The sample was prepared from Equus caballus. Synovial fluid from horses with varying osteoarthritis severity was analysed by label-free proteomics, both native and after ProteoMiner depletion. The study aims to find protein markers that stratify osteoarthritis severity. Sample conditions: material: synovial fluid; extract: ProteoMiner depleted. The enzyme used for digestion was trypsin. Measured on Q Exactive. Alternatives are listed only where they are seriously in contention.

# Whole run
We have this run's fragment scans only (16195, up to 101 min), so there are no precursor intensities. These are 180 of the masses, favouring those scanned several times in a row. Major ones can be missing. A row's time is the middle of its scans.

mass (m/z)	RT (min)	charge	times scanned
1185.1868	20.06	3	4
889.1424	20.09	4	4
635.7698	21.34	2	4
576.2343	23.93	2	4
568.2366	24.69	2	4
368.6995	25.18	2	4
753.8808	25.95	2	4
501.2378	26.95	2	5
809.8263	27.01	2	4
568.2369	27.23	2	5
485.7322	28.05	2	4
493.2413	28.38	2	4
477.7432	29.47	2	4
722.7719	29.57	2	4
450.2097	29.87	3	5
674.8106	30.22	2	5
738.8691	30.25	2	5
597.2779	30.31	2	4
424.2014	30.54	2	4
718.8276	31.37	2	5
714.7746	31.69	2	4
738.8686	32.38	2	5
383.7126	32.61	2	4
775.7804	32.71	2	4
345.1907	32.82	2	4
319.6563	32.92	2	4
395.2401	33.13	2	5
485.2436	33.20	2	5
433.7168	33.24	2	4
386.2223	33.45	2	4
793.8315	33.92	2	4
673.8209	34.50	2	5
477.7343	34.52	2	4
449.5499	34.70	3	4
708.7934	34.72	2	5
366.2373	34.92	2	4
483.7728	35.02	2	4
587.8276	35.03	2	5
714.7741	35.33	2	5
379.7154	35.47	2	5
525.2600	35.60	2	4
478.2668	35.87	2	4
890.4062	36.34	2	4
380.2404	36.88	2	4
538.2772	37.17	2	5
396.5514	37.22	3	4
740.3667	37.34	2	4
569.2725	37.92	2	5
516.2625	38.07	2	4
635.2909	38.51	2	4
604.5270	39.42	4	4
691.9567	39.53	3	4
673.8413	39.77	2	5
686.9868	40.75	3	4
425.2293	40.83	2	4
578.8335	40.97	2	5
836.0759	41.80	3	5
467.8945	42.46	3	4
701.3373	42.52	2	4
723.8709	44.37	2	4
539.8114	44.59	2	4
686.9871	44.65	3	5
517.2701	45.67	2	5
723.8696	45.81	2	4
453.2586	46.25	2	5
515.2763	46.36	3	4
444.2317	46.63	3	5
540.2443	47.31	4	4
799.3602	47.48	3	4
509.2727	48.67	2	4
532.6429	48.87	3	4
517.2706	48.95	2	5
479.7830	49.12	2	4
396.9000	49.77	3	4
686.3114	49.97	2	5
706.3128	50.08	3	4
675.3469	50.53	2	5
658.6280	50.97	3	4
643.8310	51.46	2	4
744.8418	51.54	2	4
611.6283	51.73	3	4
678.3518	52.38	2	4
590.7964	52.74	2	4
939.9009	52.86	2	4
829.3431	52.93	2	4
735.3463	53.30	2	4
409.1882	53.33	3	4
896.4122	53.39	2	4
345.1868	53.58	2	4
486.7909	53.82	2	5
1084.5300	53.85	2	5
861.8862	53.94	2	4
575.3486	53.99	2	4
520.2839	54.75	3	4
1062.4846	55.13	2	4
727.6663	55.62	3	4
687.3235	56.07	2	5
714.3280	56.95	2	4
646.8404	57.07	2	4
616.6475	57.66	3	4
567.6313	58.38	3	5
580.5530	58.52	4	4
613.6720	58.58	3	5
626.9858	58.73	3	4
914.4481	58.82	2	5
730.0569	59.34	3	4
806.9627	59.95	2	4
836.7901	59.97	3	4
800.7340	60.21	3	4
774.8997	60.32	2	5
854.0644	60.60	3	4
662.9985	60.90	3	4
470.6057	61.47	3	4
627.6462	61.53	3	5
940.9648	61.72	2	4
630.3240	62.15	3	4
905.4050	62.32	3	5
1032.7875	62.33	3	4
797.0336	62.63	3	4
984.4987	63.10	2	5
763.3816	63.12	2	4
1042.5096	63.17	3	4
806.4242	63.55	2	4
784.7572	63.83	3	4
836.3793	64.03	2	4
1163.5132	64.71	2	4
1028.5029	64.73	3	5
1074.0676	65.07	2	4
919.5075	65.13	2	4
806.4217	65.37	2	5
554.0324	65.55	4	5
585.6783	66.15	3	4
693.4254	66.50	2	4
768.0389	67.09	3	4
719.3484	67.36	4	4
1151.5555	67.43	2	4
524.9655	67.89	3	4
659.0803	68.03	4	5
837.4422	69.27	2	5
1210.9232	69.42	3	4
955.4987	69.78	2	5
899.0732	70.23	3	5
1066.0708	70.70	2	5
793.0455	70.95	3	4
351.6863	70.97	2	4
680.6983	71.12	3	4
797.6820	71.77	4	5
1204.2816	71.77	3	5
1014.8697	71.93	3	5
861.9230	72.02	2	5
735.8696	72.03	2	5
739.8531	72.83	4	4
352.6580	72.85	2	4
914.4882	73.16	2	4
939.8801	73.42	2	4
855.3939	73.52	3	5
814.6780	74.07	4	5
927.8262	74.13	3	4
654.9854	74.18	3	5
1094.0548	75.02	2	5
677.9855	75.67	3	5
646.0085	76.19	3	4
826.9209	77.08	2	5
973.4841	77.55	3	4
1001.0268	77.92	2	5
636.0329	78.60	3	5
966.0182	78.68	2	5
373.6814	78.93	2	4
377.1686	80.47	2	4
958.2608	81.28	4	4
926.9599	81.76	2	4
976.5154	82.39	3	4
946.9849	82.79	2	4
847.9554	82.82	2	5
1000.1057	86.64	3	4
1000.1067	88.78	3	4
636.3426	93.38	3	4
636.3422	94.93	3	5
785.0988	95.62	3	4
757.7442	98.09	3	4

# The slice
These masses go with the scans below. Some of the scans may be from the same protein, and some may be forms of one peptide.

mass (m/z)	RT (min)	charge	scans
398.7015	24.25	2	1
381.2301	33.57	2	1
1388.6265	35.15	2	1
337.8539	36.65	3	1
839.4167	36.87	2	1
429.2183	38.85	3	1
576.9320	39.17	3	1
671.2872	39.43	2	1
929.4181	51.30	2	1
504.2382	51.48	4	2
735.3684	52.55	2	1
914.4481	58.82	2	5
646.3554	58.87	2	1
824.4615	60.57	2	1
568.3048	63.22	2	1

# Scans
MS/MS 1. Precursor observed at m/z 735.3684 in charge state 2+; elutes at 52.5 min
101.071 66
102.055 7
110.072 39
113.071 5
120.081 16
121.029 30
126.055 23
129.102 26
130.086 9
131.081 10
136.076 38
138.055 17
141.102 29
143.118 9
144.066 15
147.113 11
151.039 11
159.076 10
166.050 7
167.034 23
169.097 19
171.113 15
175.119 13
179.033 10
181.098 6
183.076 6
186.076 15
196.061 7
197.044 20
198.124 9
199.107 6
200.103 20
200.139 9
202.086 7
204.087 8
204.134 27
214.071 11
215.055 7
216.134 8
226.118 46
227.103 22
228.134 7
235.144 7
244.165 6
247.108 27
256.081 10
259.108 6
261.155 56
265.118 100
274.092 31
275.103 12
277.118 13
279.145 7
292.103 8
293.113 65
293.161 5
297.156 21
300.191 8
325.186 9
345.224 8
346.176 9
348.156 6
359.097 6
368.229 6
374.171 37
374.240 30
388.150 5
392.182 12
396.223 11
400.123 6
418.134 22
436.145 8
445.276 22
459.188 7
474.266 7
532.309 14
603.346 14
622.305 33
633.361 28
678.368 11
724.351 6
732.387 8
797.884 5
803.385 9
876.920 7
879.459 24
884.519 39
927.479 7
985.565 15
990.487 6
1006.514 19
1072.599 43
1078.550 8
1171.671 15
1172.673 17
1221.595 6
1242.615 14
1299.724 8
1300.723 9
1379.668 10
Leading candidate: none found

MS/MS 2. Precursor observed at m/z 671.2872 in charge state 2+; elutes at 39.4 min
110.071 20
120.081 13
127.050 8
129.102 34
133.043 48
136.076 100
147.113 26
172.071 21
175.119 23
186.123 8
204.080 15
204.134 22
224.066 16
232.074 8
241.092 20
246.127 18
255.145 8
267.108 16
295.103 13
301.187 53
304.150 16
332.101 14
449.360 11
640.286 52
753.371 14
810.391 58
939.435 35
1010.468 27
Leading candidate: GNC(cam)AEGLGMNYR
Confidence in the match: secure
Source protein: Prothrombin (F2, F7BFJ1)
Ion assignments: 133.04 = imm(C(cam)), 136.08 = imm(Y), 172.07 = b2, 175.12 = y1, 204.08 = int. C(cam)A-CO, 232.07 = int. C(cam)A, 332.10 = b3, 640.29 = y5, 753.37 = y6, 810.39 = y7, 939.44 = y8, 1010.47 = y9

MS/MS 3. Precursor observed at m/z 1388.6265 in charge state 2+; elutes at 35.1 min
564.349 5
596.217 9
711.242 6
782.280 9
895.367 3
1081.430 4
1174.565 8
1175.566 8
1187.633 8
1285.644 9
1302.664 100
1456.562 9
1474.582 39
Leading candidate: unassigned

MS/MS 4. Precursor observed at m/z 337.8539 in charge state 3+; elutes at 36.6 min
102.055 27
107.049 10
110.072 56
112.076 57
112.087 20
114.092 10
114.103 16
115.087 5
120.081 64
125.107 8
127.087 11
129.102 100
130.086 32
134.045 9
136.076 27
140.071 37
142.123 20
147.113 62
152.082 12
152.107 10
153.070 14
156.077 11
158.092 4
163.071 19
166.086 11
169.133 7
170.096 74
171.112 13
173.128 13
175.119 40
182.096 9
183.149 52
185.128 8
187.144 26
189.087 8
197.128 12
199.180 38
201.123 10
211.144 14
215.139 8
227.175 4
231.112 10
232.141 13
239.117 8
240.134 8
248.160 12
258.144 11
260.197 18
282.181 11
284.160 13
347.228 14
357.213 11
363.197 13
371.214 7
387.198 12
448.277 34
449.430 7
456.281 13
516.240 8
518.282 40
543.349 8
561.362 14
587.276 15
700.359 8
Leading candidate: unassigned

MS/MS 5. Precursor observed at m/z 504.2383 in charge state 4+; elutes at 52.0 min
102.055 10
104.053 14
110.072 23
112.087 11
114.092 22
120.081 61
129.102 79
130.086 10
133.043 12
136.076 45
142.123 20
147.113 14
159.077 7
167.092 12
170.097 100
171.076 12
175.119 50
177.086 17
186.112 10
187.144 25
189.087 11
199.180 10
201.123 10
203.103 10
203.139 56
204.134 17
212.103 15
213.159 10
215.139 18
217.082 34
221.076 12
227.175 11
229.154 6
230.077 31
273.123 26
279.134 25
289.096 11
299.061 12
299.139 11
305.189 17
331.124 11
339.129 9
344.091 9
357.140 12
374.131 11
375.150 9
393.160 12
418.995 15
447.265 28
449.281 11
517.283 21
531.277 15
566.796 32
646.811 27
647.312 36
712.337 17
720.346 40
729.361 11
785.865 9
Leading candidate: ITDNMFC(cam)AGFKPDEGRR
Confidence in the match: secure
Source protein: Prothrombin (F2, F7BFJ1)
Ion assignments: 102.06 = imm(E), 104.05 = imm(M), 112.09 = imm(R-NH3), 120.08 = imm(F), 130.09 = y3+++, 133.04 = imm(C(cam)), 175.12 = y1, 186.11 = y3-NH3++, 187.14 = a2, 215.14 = b2, 289.10 = int. C(cam)AG, 331.12 = int. TDN, 393.16 = int. NMF, 517.28 = y4, 531.28 = y9++, 566.80 = y10++, 646.81 = y11++, 647.31 = y11++ isotope, 712.34 = y6-NH3, 720.35 = y12++, 729.36 = y6, 785.87 = y13++

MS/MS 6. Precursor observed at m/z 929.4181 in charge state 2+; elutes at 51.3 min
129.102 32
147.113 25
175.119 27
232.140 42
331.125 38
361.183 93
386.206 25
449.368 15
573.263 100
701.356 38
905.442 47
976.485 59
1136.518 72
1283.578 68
Compared with scan 5, this peptide measures about 156.10 Da lighter. Shared peaks include scan 5's y1. Shifted by that mass: that scan's y4 to 361.18 (y3 here), y6 to 573.26 (y5 here).
Leading candidate: ITDNMFC(cam)AGFKPDEGR
Confidence in the match: secure
Source protein: Prothrombin (F2, F7BFJ1)
Ion assignments: 175.12 = y1, 232.14 = y2, 331.13 = int. TDN, 361.18 = y3, 573.26 = y5, 701.36 = y6, 905.44 = y8, 976.49 = y9, 1136.52 = y10, 1283.58 = y11

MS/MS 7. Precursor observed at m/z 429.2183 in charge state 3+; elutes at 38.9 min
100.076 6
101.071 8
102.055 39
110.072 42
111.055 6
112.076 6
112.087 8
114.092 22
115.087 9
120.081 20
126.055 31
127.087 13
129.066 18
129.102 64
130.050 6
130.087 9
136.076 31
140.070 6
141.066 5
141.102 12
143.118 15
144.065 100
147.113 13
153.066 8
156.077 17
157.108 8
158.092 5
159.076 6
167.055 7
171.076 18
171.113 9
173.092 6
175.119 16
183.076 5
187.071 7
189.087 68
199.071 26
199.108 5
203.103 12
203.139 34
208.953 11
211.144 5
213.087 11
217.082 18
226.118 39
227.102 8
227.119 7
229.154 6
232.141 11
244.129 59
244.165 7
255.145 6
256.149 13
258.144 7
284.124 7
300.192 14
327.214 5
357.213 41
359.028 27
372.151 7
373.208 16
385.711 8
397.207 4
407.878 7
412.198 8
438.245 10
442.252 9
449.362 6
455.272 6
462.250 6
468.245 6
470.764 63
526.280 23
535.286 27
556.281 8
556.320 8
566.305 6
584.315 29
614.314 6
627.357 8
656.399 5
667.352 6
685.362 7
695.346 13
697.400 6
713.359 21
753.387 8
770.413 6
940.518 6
Leading candidate: DTEGLRQELN(-nh3)K
Confidence in the match: favoured
Source protein: Apolipoprotein A-I (APOA1, A0A9L0RR06), if the peptide is right
Ion assignments: 101.07 = imm(Q), 102.06 = imm(E), 112.09 = imm(R-NH3), 129.10 = y1-H2O, 130.09 = y1-NH3, 147.11 = y1, 189.09 = a2, 199.07 = b2-H2O, 217.08 = b2, 226.12 = y2-H2O, 227.10 = y2-NH3, 244.13 = y2, 327.21 = int. GLR, 357.21 = y3, 385.71 = y6++, 442.25 = y7++, 455.27 = int. GLRQ, 462.25 = y8-NH3++, 468.25 = y4-H2O, 470.76 = y8++, 526.28 = y9-H2O++, 535.29 = y9++, 614.31 = y5, 753.39 = y6-NH3, 770.41 = y6, 940.52 = y8

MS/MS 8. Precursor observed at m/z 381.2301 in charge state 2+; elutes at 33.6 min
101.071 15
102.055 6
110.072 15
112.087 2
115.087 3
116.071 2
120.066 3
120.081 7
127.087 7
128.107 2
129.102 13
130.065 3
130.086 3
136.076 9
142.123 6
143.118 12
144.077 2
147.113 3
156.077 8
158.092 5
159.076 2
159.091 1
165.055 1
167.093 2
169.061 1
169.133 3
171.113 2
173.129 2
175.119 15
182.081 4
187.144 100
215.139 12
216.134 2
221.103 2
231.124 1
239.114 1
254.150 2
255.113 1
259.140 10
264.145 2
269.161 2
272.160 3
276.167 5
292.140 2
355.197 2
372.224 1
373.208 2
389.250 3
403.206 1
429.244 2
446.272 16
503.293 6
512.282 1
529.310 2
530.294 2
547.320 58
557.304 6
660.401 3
Leading candidate: TIGTTLR
Confidence in the match: uncertain
Other candidates: TLGTTLR - uncertain
The sequence fits with Ile and with Leu.
Source protein: Ig-like domain-containing protein (A0A5F5PI32)
Ion assignments under the best match: 112.09 = imm(R-NH3), 143.12 = int. IG-CO, 158.09 = y1-NH3, 159.08 = int. GT, 171.11 = int. IG, 175.12 = y1, 187.14 = a2, 215.14 = b2, 254.15 = b3-H2O, 272.16 = b3, 355.20 = b4-H2O, 372.22 = p-H2O++, 373.21 = b4, 389.25 = y3, 529.31 = y5-H2O, 530.29 = y5-NH3, 547.32 = y5, 660.40 = y6

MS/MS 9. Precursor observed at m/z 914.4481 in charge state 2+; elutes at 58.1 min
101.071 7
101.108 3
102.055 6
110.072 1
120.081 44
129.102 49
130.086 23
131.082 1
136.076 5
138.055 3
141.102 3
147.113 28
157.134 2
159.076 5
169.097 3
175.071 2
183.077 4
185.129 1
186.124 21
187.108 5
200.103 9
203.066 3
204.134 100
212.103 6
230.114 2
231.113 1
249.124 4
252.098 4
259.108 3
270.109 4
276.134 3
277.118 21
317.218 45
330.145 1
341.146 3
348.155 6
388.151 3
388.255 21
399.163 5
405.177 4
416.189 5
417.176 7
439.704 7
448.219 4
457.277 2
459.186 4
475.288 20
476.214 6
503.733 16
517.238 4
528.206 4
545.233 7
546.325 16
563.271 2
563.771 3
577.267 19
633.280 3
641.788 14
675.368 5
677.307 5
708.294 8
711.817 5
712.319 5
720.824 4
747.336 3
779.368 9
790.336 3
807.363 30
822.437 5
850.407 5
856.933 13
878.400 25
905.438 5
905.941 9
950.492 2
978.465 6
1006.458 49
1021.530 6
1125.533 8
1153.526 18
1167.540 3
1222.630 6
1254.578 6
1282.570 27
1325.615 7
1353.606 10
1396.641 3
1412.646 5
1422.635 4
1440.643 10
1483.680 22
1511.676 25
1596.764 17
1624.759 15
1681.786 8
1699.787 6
Leading candidate: DSGREYVAQFEASALGK
Confidence in the match: secure
Source protein: Apolipoprotein A-I (APOA1, A0A9L0RR06)
Ion assignments: 101.07 = imm(Q), 101.11 = imm(K), 102.06 = imm(E), 120.08 = imm(F), 129.10 = y1-H2O, 130.09 = y1-NH3, 131.08 = int. AS-CO, 136.08 = imm(Y), 147.11 = y1, 157.13 = int. AL-CO, 159.08 = int. AS, 175.07 = a2, 185.13 = int. AL, 186.12 = y2-H2O, 187.11 = y2-NH3, 200.10 = int. AQ, 203.07 = b2, 204.13 = y2, 212.10 = int. ASA-H2O, 230.11 = int. ASA, 249.12 = int. FE-CO, 259.11 = int. FE-H2O, 276.13 = int. QF, 277.12 = int. FE, 317.22 = y3, 330.15 = int. FEA-H2O, 348.16 = int. FEA, 388.26 = y4, 399.16 = b4-NH3, 405.18 = int. QFE, 416.19 = b4, 439.70 = b8++, 457.28 = y5-H2O, 475.29 = y5, 476.21 = int. AQFE, 503.73 = b9++, 517.24 = a5, 528.21 = b5-NH3, 545.23 = b5, 546.33 = y6, 577.27 = b10++, 633.28 = b11-NH3++, 641.79 = b11++, 675.37 = y7, 677.31 = b12++, 708.29 = b6, 711.82 = b13-H2O++, 712.32 = b13-H2O++ isotope, 720.82 = b13++, 747.34 = b14-H2O++, 779.37 = a7, 790.34 = b7-NH3, 807.36 = b7, 822.44 = y8, 850.41 = a8, 856.93 = y16++, 878.40 = b8, 905.44 = p-H2O++, 905.94 = p-NH3++, 950.49 = y9, 978.47 = a9, 1006.46 = b9, 1021.53 = y10, 1125.53 = a10, 1153.53 = b10, 1254.58 = a11, 1282.57 = b11, 1325.62 = a12, 1353.61 = b12, 1412.65 = a13, 1422.64 = b13-H2O, 1440.64 = b13, 1483.68 = a14, 1511.68 = b14, 1596.76 = a15, 1624.76 = b15, 1681.79 = b16

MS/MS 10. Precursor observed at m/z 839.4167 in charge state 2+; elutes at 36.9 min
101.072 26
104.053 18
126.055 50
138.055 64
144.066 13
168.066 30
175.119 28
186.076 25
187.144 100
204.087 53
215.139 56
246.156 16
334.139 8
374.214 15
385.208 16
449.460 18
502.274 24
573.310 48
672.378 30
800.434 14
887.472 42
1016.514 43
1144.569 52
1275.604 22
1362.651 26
Leading candidate: TLTSMQESQVAQQAR
Confidence in the match: secure
Source protein: Apolipoprotein C-III (APOC3, P0DN28)
Ion assignments: 101.07 = imm(Q), 104.05 = imm(M), 175.12 = y1, 187.14 = a2, 215.14 = b2, 246.16 = y2, 374.21 = y3, 385.21 = b4-H2O, 502.27 = y4, 573.31 = y5, 672.38 = y6, 800.43 = y7, 887.47 = y8, 1016.51 = y9, 1144.57 = y10, 1275.60 = y11, 1362.65 = y12

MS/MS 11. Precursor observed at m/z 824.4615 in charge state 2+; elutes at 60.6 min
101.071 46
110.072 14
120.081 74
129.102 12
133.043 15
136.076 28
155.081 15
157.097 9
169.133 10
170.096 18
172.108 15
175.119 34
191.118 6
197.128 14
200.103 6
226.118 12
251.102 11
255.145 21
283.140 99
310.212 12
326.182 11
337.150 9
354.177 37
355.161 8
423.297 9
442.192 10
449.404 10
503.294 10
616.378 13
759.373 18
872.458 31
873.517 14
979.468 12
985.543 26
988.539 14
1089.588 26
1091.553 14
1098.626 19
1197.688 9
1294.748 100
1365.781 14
Leading candidate: PGQAPVLLININNER
Confidence in the match: secure
Source protein: a variant or close relative of Immmunoglobulin lambda light chain variable region (IGL, A0A0A1E6F3)
Ion assignments: 101.07 = imm(Q), 155.08 = b2, 169.13 = int. PV-CO, 172.11 = int. QA-CO, 175.12 = y1, 197.13 = int. PV, 200.10 = int. QA, 255.15 = a3, 283.14 = b3, 310.21 = int. PVL, 326.18 = a4, 337.15 = b4-NH3, 354.18 = b4, 423.30 = int. PVLL, 759.37 = y6, 872.46 = y7, 985.54 = y8, 1098.63 = y9, 1197.69 = y10, 1294.75 = y11, 1365.78 = y12

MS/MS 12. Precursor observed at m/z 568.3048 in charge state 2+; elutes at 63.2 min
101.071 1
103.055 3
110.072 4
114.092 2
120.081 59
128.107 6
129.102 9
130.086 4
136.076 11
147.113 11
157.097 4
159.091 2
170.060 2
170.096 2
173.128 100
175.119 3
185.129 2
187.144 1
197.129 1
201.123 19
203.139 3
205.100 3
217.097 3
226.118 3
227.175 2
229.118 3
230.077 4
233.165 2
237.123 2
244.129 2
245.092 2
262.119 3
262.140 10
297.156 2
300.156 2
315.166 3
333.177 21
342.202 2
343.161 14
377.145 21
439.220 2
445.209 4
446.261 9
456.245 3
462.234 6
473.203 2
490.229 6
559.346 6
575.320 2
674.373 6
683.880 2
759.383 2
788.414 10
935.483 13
Leading candidate: SLFNDLIADK
Confidence in the match: secure
Source protein: Alpha-2-macroglobulin (A2M, F6QAD8)
Ion assignments: 120.08 = imm(F), 129.10 = y1-H2O, 130.09 = y1-NH3, 147.11 = y1, 173.13 = a2, 185.13 = int. IA, 201.12 = b2, 227.18 = int. LI, 229.12 = int. DL, 230.08 = int. ND, 244.13 = y2-H2O, 262.12 = int. FN, 262.14 = y2, 300.16 = int. IAD, 315.17 = y3-H2O, 333.18 = y3, 342.20 = int. DLI, 343.16 = int. NDL, 377.15 = int. FND, 445.21 = b4-NH3, 446.26 = y4, 456.25 = int. NDLI, 462.23 = b4, 490.23 = int. LFND, 559.35 = y5, 674.37 = y6, 788.41 = y7, 935.48 = y8

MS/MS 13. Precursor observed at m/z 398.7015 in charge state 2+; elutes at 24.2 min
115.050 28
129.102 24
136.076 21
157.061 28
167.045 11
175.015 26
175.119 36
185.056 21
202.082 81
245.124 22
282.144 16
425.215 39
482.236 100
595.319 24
Leading candidate: NSIGSYR
Confidence in the match: uncertain
Other candidates: NSLGSYR - uncertain
The sequence fits with Ile and with Leu.
Source protein: EGF-like module receptor 1 (ADGRE1, A0A9L0RX35)
Ion assignments under the best match: 136.08 = imm(Y), 175.12 = y1, 185.06 = b2-NH3, 202.08 = b2, 425.22 = y3, 482.24 = y4, 595.32 = y5

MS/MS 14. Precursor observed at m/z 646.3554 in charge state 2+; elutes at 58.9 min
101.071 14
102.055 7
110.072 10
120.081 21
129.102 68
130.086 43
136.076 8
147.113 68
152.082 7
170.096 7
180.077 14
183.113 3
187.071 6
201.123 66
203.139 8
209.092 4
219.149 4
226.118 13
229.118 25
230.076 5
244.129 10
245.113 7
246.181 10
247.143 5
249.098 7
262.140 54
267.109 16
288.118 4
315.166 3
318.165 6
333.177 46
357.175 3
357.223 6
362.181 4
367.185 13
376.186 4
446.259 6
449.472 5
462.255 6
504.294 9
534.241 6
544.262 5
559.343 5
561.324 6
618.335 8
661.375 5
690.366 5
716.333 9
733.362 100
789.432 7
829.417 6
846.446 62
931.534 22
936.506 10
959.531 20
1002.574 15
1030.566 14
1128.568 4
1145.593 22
Relative to scan 12, this peptide measures about 156.10 Da heavier. Recurring here: that scan's y1, y2, y3, y4 and y5. Moved by the same mass: scan 12's b2 to 357.22 (b3 here), b4 to 618.34 (b5 here).
Leading candidate: RSLFNDLIADK
Confidence in the match: secure
Source protein: Alpha-2-macroglobulin (A2M, F6QAD8)
Ion assignments: 120.08 = imm(F), 129.10 = y1-H2O, 130.09 = y1-NH3, 147.11 = y1, 183.11 = int. SL-H2O, 187.07 = int. AD, 201.12 = int. SL, 230.08 = int. ND, 244.13 = y2-H2O, 245.11 = y2-NH3, 262.14 = y2, 315.17 = y3-H2O, 333.18 = y3, 357.22 = b3, 367.19 = b6++, 446.26 = y4, 504.29 = b4, 559.34 = y5, 618.34 = b5, 716.33 = b6-NH3, 733.36 = b6, 829.42 = b7-NH3, 846.45 = b7, 931.53 = a8, 959.53 = b8, 1002.57 = a9, 1030.57 = b9, 1128.57 = b10-NH3, 1145.59 = b10
Probably mixed in: DLQFVEVTDVK [z=2] - 229.12 = b2, 246.18 = y2, 357.18 = b3, 462.26 = y4, 561.32 = y5, 690.37 = y6, 789.43 = y7, 936.51 = y8

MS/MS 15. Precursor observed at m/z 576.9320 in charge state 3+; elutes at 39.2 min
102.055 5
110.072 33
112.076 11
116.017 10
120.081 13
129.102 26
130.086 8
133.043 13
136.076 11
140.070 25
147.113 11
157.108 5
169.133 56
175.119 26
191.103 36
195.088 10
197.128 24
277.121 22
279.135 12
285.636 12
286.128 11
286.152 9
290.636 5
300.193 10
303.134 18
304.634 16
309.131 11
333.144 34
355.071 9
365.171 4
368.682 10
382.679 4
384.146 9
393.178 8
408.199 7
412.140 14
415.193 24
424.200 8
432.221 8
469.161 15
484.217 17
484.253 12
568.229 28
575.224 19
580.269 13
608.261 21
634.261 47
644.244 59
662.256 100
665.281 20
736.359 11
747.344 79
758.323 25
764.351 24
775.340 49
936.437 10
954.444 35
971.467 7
Leading candidate: REEC(cam)SIPVC(cam)GGHGVTA
Confidence in the match: secure
Source protein: Prothrombin (F2, F7BFJ1)
Ion assignments: 102.06 = imm(E), 110.07 = imm(H), 133.04 = imm(C(cam)), 191.10 = y2, 286.15 = b2, 309.13 = int. GGHG, 412.14 = int. C(cam)GGH, 415.19 = b3, 484.25 = y5, 575.22 = b4, 608.26 = int. PVC(cam)GGH, 634.26 = a5, 644.24 = b5-H2O, 662.26 = b5, 747.34 = a6, 758.32 = y8, 775.34 = b6, 936.44 = y10-H2O, 954.44 = y10, 971.47 = b8

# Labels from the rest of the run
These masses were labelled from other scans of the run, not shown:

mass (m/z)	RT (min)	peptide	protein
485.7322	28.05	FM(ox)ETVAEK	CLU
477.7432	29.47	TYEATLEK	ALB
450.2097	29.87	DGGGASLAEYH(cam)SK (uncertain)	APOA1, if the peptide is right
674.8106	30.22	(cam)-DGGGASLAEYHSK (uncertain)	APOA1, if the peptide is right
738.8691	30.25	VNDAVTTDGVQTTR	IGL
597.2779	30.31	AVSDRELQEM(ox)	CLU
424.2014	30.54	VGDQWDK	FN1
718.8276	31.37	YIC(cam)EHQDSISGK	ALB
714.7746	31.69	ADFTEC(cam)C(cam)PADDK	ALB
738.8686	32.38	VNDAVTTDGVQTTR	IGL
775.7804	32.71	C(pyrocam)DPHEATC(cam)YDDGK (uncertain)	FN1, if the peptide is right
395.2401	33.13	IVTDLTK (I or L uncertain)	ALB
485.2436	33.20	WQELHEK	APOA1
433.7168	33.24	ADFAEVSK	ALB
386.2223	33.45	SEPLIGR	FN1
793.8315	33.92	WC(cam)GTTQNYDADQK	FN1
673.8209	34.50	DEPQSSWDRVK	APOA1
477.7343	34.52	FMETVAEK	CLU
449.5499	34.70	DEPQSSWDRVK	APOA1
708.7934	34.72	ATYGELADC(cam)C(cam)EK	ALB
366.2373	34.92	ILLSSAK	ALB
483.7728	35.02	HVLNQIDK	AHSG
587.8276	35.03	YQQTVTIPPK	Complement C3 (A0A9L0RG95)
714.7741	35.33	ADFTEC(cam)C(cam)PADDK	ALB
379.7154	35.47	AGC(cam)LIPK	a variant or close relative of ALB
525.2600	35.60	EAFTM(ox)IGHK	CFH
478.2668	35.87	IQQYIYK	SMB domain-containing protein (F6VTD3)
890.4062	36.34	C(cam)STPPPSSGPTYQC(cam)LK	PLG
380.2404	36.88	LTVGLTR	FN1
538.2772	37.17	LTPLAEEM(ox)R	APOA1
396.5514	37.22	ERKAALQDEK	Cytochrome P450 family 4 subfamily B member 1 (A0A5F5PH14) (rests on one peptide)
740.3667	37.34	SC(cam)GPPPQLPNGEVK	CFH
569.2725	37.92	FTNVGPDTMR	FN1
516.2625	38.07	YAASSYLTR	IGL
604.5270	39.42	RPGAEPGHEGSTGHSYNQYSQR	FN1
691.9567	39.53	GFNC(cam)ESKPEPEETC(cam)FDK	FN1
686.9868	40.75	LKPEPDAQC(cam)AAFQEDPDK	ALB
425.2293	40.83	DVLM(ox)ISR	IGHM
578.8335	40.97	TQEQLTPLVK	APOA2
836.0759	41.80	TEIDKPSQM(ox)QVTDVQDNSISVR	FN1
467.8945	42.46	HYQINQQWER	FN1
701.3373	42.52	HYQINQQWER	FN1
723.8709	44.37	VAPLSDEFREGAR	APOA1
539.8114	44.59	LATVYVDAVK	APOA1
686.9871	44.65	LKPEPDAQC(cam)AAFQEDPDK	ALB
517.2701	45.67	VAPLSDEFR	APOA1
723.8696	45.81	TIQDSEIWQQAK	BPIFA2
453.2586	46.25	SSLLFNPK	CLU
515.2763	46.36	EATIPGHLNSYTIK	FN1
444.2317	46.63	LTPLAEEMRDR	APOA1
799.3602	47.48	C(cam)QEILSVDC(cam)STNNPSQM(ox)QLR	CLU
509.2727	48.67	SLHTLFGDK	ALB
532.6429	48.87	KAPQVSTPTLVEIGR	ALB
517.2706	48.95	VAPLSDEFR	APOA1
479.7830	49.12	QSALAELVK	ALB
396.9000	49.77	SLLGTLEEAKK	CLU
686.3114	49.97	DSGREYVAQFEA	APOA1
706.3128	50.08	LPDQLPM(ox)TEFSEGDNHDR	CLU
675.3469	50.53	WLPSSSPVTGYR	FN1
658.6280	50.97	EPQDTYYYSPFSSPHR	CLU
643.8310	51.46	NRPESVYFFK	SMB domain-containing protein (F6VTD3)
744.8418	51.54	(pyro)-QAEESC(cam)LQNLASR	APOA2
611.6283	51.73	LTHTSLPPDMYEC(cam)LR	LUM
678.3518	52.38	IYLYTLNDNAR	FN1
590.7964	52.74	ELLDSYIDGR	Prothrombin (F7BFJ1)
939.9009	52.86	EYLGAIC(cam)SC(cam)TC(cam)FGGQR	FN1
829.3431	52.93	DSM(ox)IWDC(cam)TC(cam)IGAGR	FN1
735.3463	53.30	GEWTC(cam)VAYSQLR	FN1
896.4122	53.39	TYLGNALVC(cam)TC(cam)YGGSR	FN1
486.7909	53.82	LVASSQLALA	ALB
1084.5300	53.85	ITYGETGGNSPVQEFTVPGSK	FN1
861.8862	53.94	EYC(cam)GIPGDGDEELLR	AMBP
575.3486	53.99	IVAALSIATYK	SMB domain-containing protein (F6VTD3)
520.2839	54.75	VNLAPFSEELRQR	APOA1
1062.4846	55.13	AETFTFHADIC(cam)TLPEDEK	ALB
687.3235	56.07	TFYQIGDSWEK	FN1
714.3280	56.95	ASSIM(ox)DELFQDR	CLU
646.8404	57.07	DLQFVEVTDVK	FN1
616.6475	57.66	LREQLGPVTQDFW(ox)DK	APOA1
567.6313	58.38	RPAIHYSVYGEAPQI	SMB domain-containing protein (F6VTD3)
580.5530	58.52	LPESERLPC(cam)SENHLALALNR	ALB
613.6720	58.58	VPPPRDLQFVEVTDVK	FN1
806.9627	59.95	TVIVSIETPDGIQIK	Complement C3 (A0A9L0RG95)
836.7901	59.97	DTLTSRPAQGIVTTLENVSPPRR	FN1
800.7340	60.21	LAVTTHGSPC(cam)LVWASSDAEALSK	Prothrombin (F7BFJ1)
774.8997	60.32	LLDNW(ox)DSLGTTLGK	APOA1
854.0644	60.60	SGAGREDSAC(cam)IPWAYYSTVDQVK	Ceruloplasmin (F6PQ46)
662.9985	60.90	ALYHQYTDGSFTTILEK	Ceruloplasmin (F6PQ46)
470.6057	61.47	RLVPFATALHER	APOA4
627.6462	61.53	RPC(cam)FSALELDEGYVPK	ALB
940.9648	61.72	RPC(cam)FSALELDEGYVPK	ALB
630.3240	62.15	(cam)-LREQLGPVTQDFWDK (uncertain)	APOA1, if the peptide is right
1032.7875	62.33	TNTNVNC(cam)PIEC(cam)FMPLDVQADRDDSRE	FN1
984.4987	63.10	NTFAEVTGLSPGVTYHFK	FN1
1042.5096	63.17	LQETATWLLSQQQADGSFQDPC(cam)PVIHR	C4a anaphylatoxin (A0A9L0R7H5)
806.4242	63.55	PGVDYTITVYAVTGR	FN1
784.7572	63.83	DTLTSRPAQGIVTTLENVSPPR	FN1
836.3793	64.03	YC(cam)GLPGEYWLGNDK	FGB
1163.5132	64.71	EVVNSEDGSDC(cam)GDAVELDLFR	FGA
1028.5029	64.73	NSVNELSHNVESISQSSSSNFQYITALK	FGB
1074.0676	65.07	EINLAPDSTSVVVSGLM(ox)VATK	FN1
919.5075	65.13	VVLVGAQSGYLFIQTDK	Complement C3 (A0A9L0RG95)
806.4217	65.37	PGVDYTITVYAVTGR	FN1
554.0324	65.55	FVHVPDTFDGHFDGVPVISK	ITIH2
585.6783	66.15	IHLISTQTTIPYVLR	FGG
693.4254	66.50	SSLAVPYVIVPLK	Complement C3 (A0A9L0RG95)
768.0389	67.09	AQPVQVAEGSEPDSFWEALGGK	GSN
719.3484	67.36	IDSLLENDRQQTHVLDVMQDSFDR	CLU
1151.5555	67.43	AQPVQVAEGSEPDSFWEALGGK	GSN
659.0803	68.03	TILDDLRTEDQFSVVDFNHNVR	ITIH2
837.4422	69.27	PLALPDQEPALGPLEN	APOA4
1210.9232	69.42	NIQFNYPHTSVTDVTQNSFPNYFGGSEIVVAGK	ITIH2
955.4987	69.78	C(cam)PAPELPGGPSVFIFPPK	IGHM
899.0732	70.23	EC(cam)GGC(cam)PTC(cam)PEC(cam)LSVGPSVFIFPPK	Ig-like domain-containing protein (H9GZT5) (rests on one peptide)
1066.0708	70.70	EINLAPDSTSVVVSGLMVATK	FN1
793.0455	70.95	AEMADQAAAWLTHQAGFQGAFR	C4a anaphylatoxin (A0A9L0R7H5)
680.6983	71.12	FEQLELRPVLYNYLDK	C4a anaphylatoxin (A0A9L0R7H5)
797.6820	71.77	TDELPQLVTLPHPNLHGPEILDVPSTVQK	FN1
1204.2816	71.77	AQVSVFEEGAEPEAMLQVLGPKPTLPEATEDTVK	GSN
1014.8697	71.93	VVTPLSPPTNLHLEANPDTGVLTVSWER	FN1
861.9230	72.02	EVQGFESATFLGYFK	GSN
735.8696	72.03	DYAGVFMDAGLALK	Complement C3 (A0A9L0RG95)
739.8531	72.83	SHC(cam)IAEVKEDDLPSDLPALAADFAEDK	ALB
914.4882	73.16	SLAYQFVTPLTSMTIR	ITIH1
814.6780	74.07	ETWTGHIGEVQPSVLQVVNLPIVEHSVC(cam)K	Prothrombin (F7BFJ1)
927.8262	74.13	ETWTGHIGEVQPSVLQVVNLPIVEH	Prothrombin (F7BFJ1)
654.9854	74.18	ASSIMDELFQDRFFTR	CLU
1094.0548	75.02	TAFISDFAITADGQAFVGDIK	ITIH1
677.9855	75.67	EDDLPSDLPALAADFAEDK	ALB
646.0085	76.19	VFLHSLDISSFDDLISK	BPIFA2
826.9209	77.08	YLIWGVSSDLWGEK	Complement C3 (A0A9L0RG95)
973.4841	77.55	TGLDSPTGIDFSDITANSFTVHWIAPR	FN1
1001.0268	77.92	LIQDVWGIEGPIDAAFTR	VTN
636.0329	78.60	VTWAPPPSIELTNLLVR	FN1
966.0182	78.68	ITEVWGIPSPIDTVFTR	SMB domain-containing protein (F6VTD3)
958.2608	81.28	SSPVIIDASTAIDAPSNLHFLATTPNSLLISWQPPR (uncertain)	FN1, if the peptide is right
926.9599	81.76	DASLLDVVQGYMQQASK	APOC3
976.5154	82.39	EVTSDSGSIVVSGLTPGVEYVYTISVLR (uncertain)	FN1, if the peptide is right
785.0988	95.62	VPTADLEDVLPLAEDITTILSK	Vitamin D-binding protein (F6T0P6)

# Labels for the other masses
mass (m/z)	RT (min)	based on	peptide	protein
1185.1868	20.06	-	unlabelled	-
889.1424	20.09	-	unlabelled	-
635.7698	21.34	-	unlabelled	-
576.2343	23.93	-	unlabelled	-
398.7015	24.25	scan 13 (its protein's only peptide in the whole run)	NSIGSYR (I or L uncertain)	ADGRE1 (rests on one peptide)
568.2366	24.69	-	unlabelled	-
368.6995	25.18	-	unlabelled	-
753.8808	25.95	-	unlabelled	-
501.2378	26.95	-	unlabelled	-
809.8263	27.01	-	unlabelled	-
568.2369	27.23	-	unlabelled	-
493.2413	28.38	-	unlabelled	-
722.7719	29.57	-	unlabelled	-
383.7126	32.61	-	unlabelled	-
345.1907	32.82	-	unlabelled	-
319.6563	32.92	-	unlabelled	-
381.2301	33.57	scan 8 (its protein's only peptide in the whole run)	TIGTTLR (I or L uncertain)	Ig-like domain-containing protein (A0A5F5PI32) (rests on one peptide)
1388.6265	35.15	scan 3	unlabelled	-
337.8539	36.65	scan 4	unlabelled	-
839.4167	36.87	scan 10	TLTSMQESQVAQQAR	APOC3
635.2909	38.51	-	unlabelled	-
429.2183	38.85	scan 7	DTEGLRQELN(-nh3)K (uncertain)	APOA1, if the peptide is right
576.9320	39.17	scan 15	REEC(cam)SIPVC(cam)GGHGVTA	Prothrombin (F7BFJ1)
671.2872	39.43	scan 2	GNC(cam)AEGLGMNYR	Prothrombin (F7BFJ1)
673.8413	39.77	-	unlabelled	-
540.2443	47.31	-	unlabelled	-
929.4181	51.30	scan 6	ITDNMFC(cam)AGFKPDEGR	Prothrombin (F7BFJ1)
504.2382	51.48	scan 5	ITDNMFC(cam)AGFKPDEGRR	Prothrombin (F7BFJ1)
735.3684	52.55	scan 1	unlabelled	-
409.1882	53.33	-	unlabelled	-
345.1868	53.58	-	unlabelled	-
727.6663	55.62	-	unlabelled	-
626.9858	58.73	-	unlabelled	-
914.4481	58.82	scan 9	DSGREYVAQFEASALGK	APOA1
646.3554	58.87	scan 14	RSLFNDLIADK	A2M
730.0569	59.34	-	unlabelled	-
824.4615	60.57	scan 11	PGQAPVLLININNER	a variant or close relative of IGL
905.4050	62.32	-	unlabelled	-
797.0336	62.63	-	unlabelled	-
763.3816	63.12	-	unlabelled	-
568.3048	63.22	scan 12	SLFNDLIADK	A2M
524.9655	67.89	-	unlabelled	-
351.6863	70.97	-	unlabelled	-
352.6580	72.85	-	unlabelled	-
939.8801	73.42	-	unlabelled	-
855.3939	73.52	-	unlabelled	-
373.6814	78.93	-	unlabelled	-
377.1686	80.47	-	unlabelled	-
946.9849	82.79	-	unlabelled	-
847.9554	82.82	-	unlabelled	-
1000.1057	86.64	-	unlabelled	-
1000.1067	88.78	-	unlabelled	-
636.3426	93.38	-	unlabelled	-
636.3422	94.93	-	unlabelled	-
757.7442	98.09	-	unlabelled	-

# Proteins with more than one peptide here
- Scans 2, 5, 6 and 15: 4 peptides of Prothrombin (F2, F7BFJ1). These scans cover residues 107-118, 179-194 and 544-560 of its 622 residues.
- Scans 12 and 14: 2 peptides of Alpha-2-macroglobulin (A2M, F6QAD8). These scans cover residues 71-81 of its 1467 residues.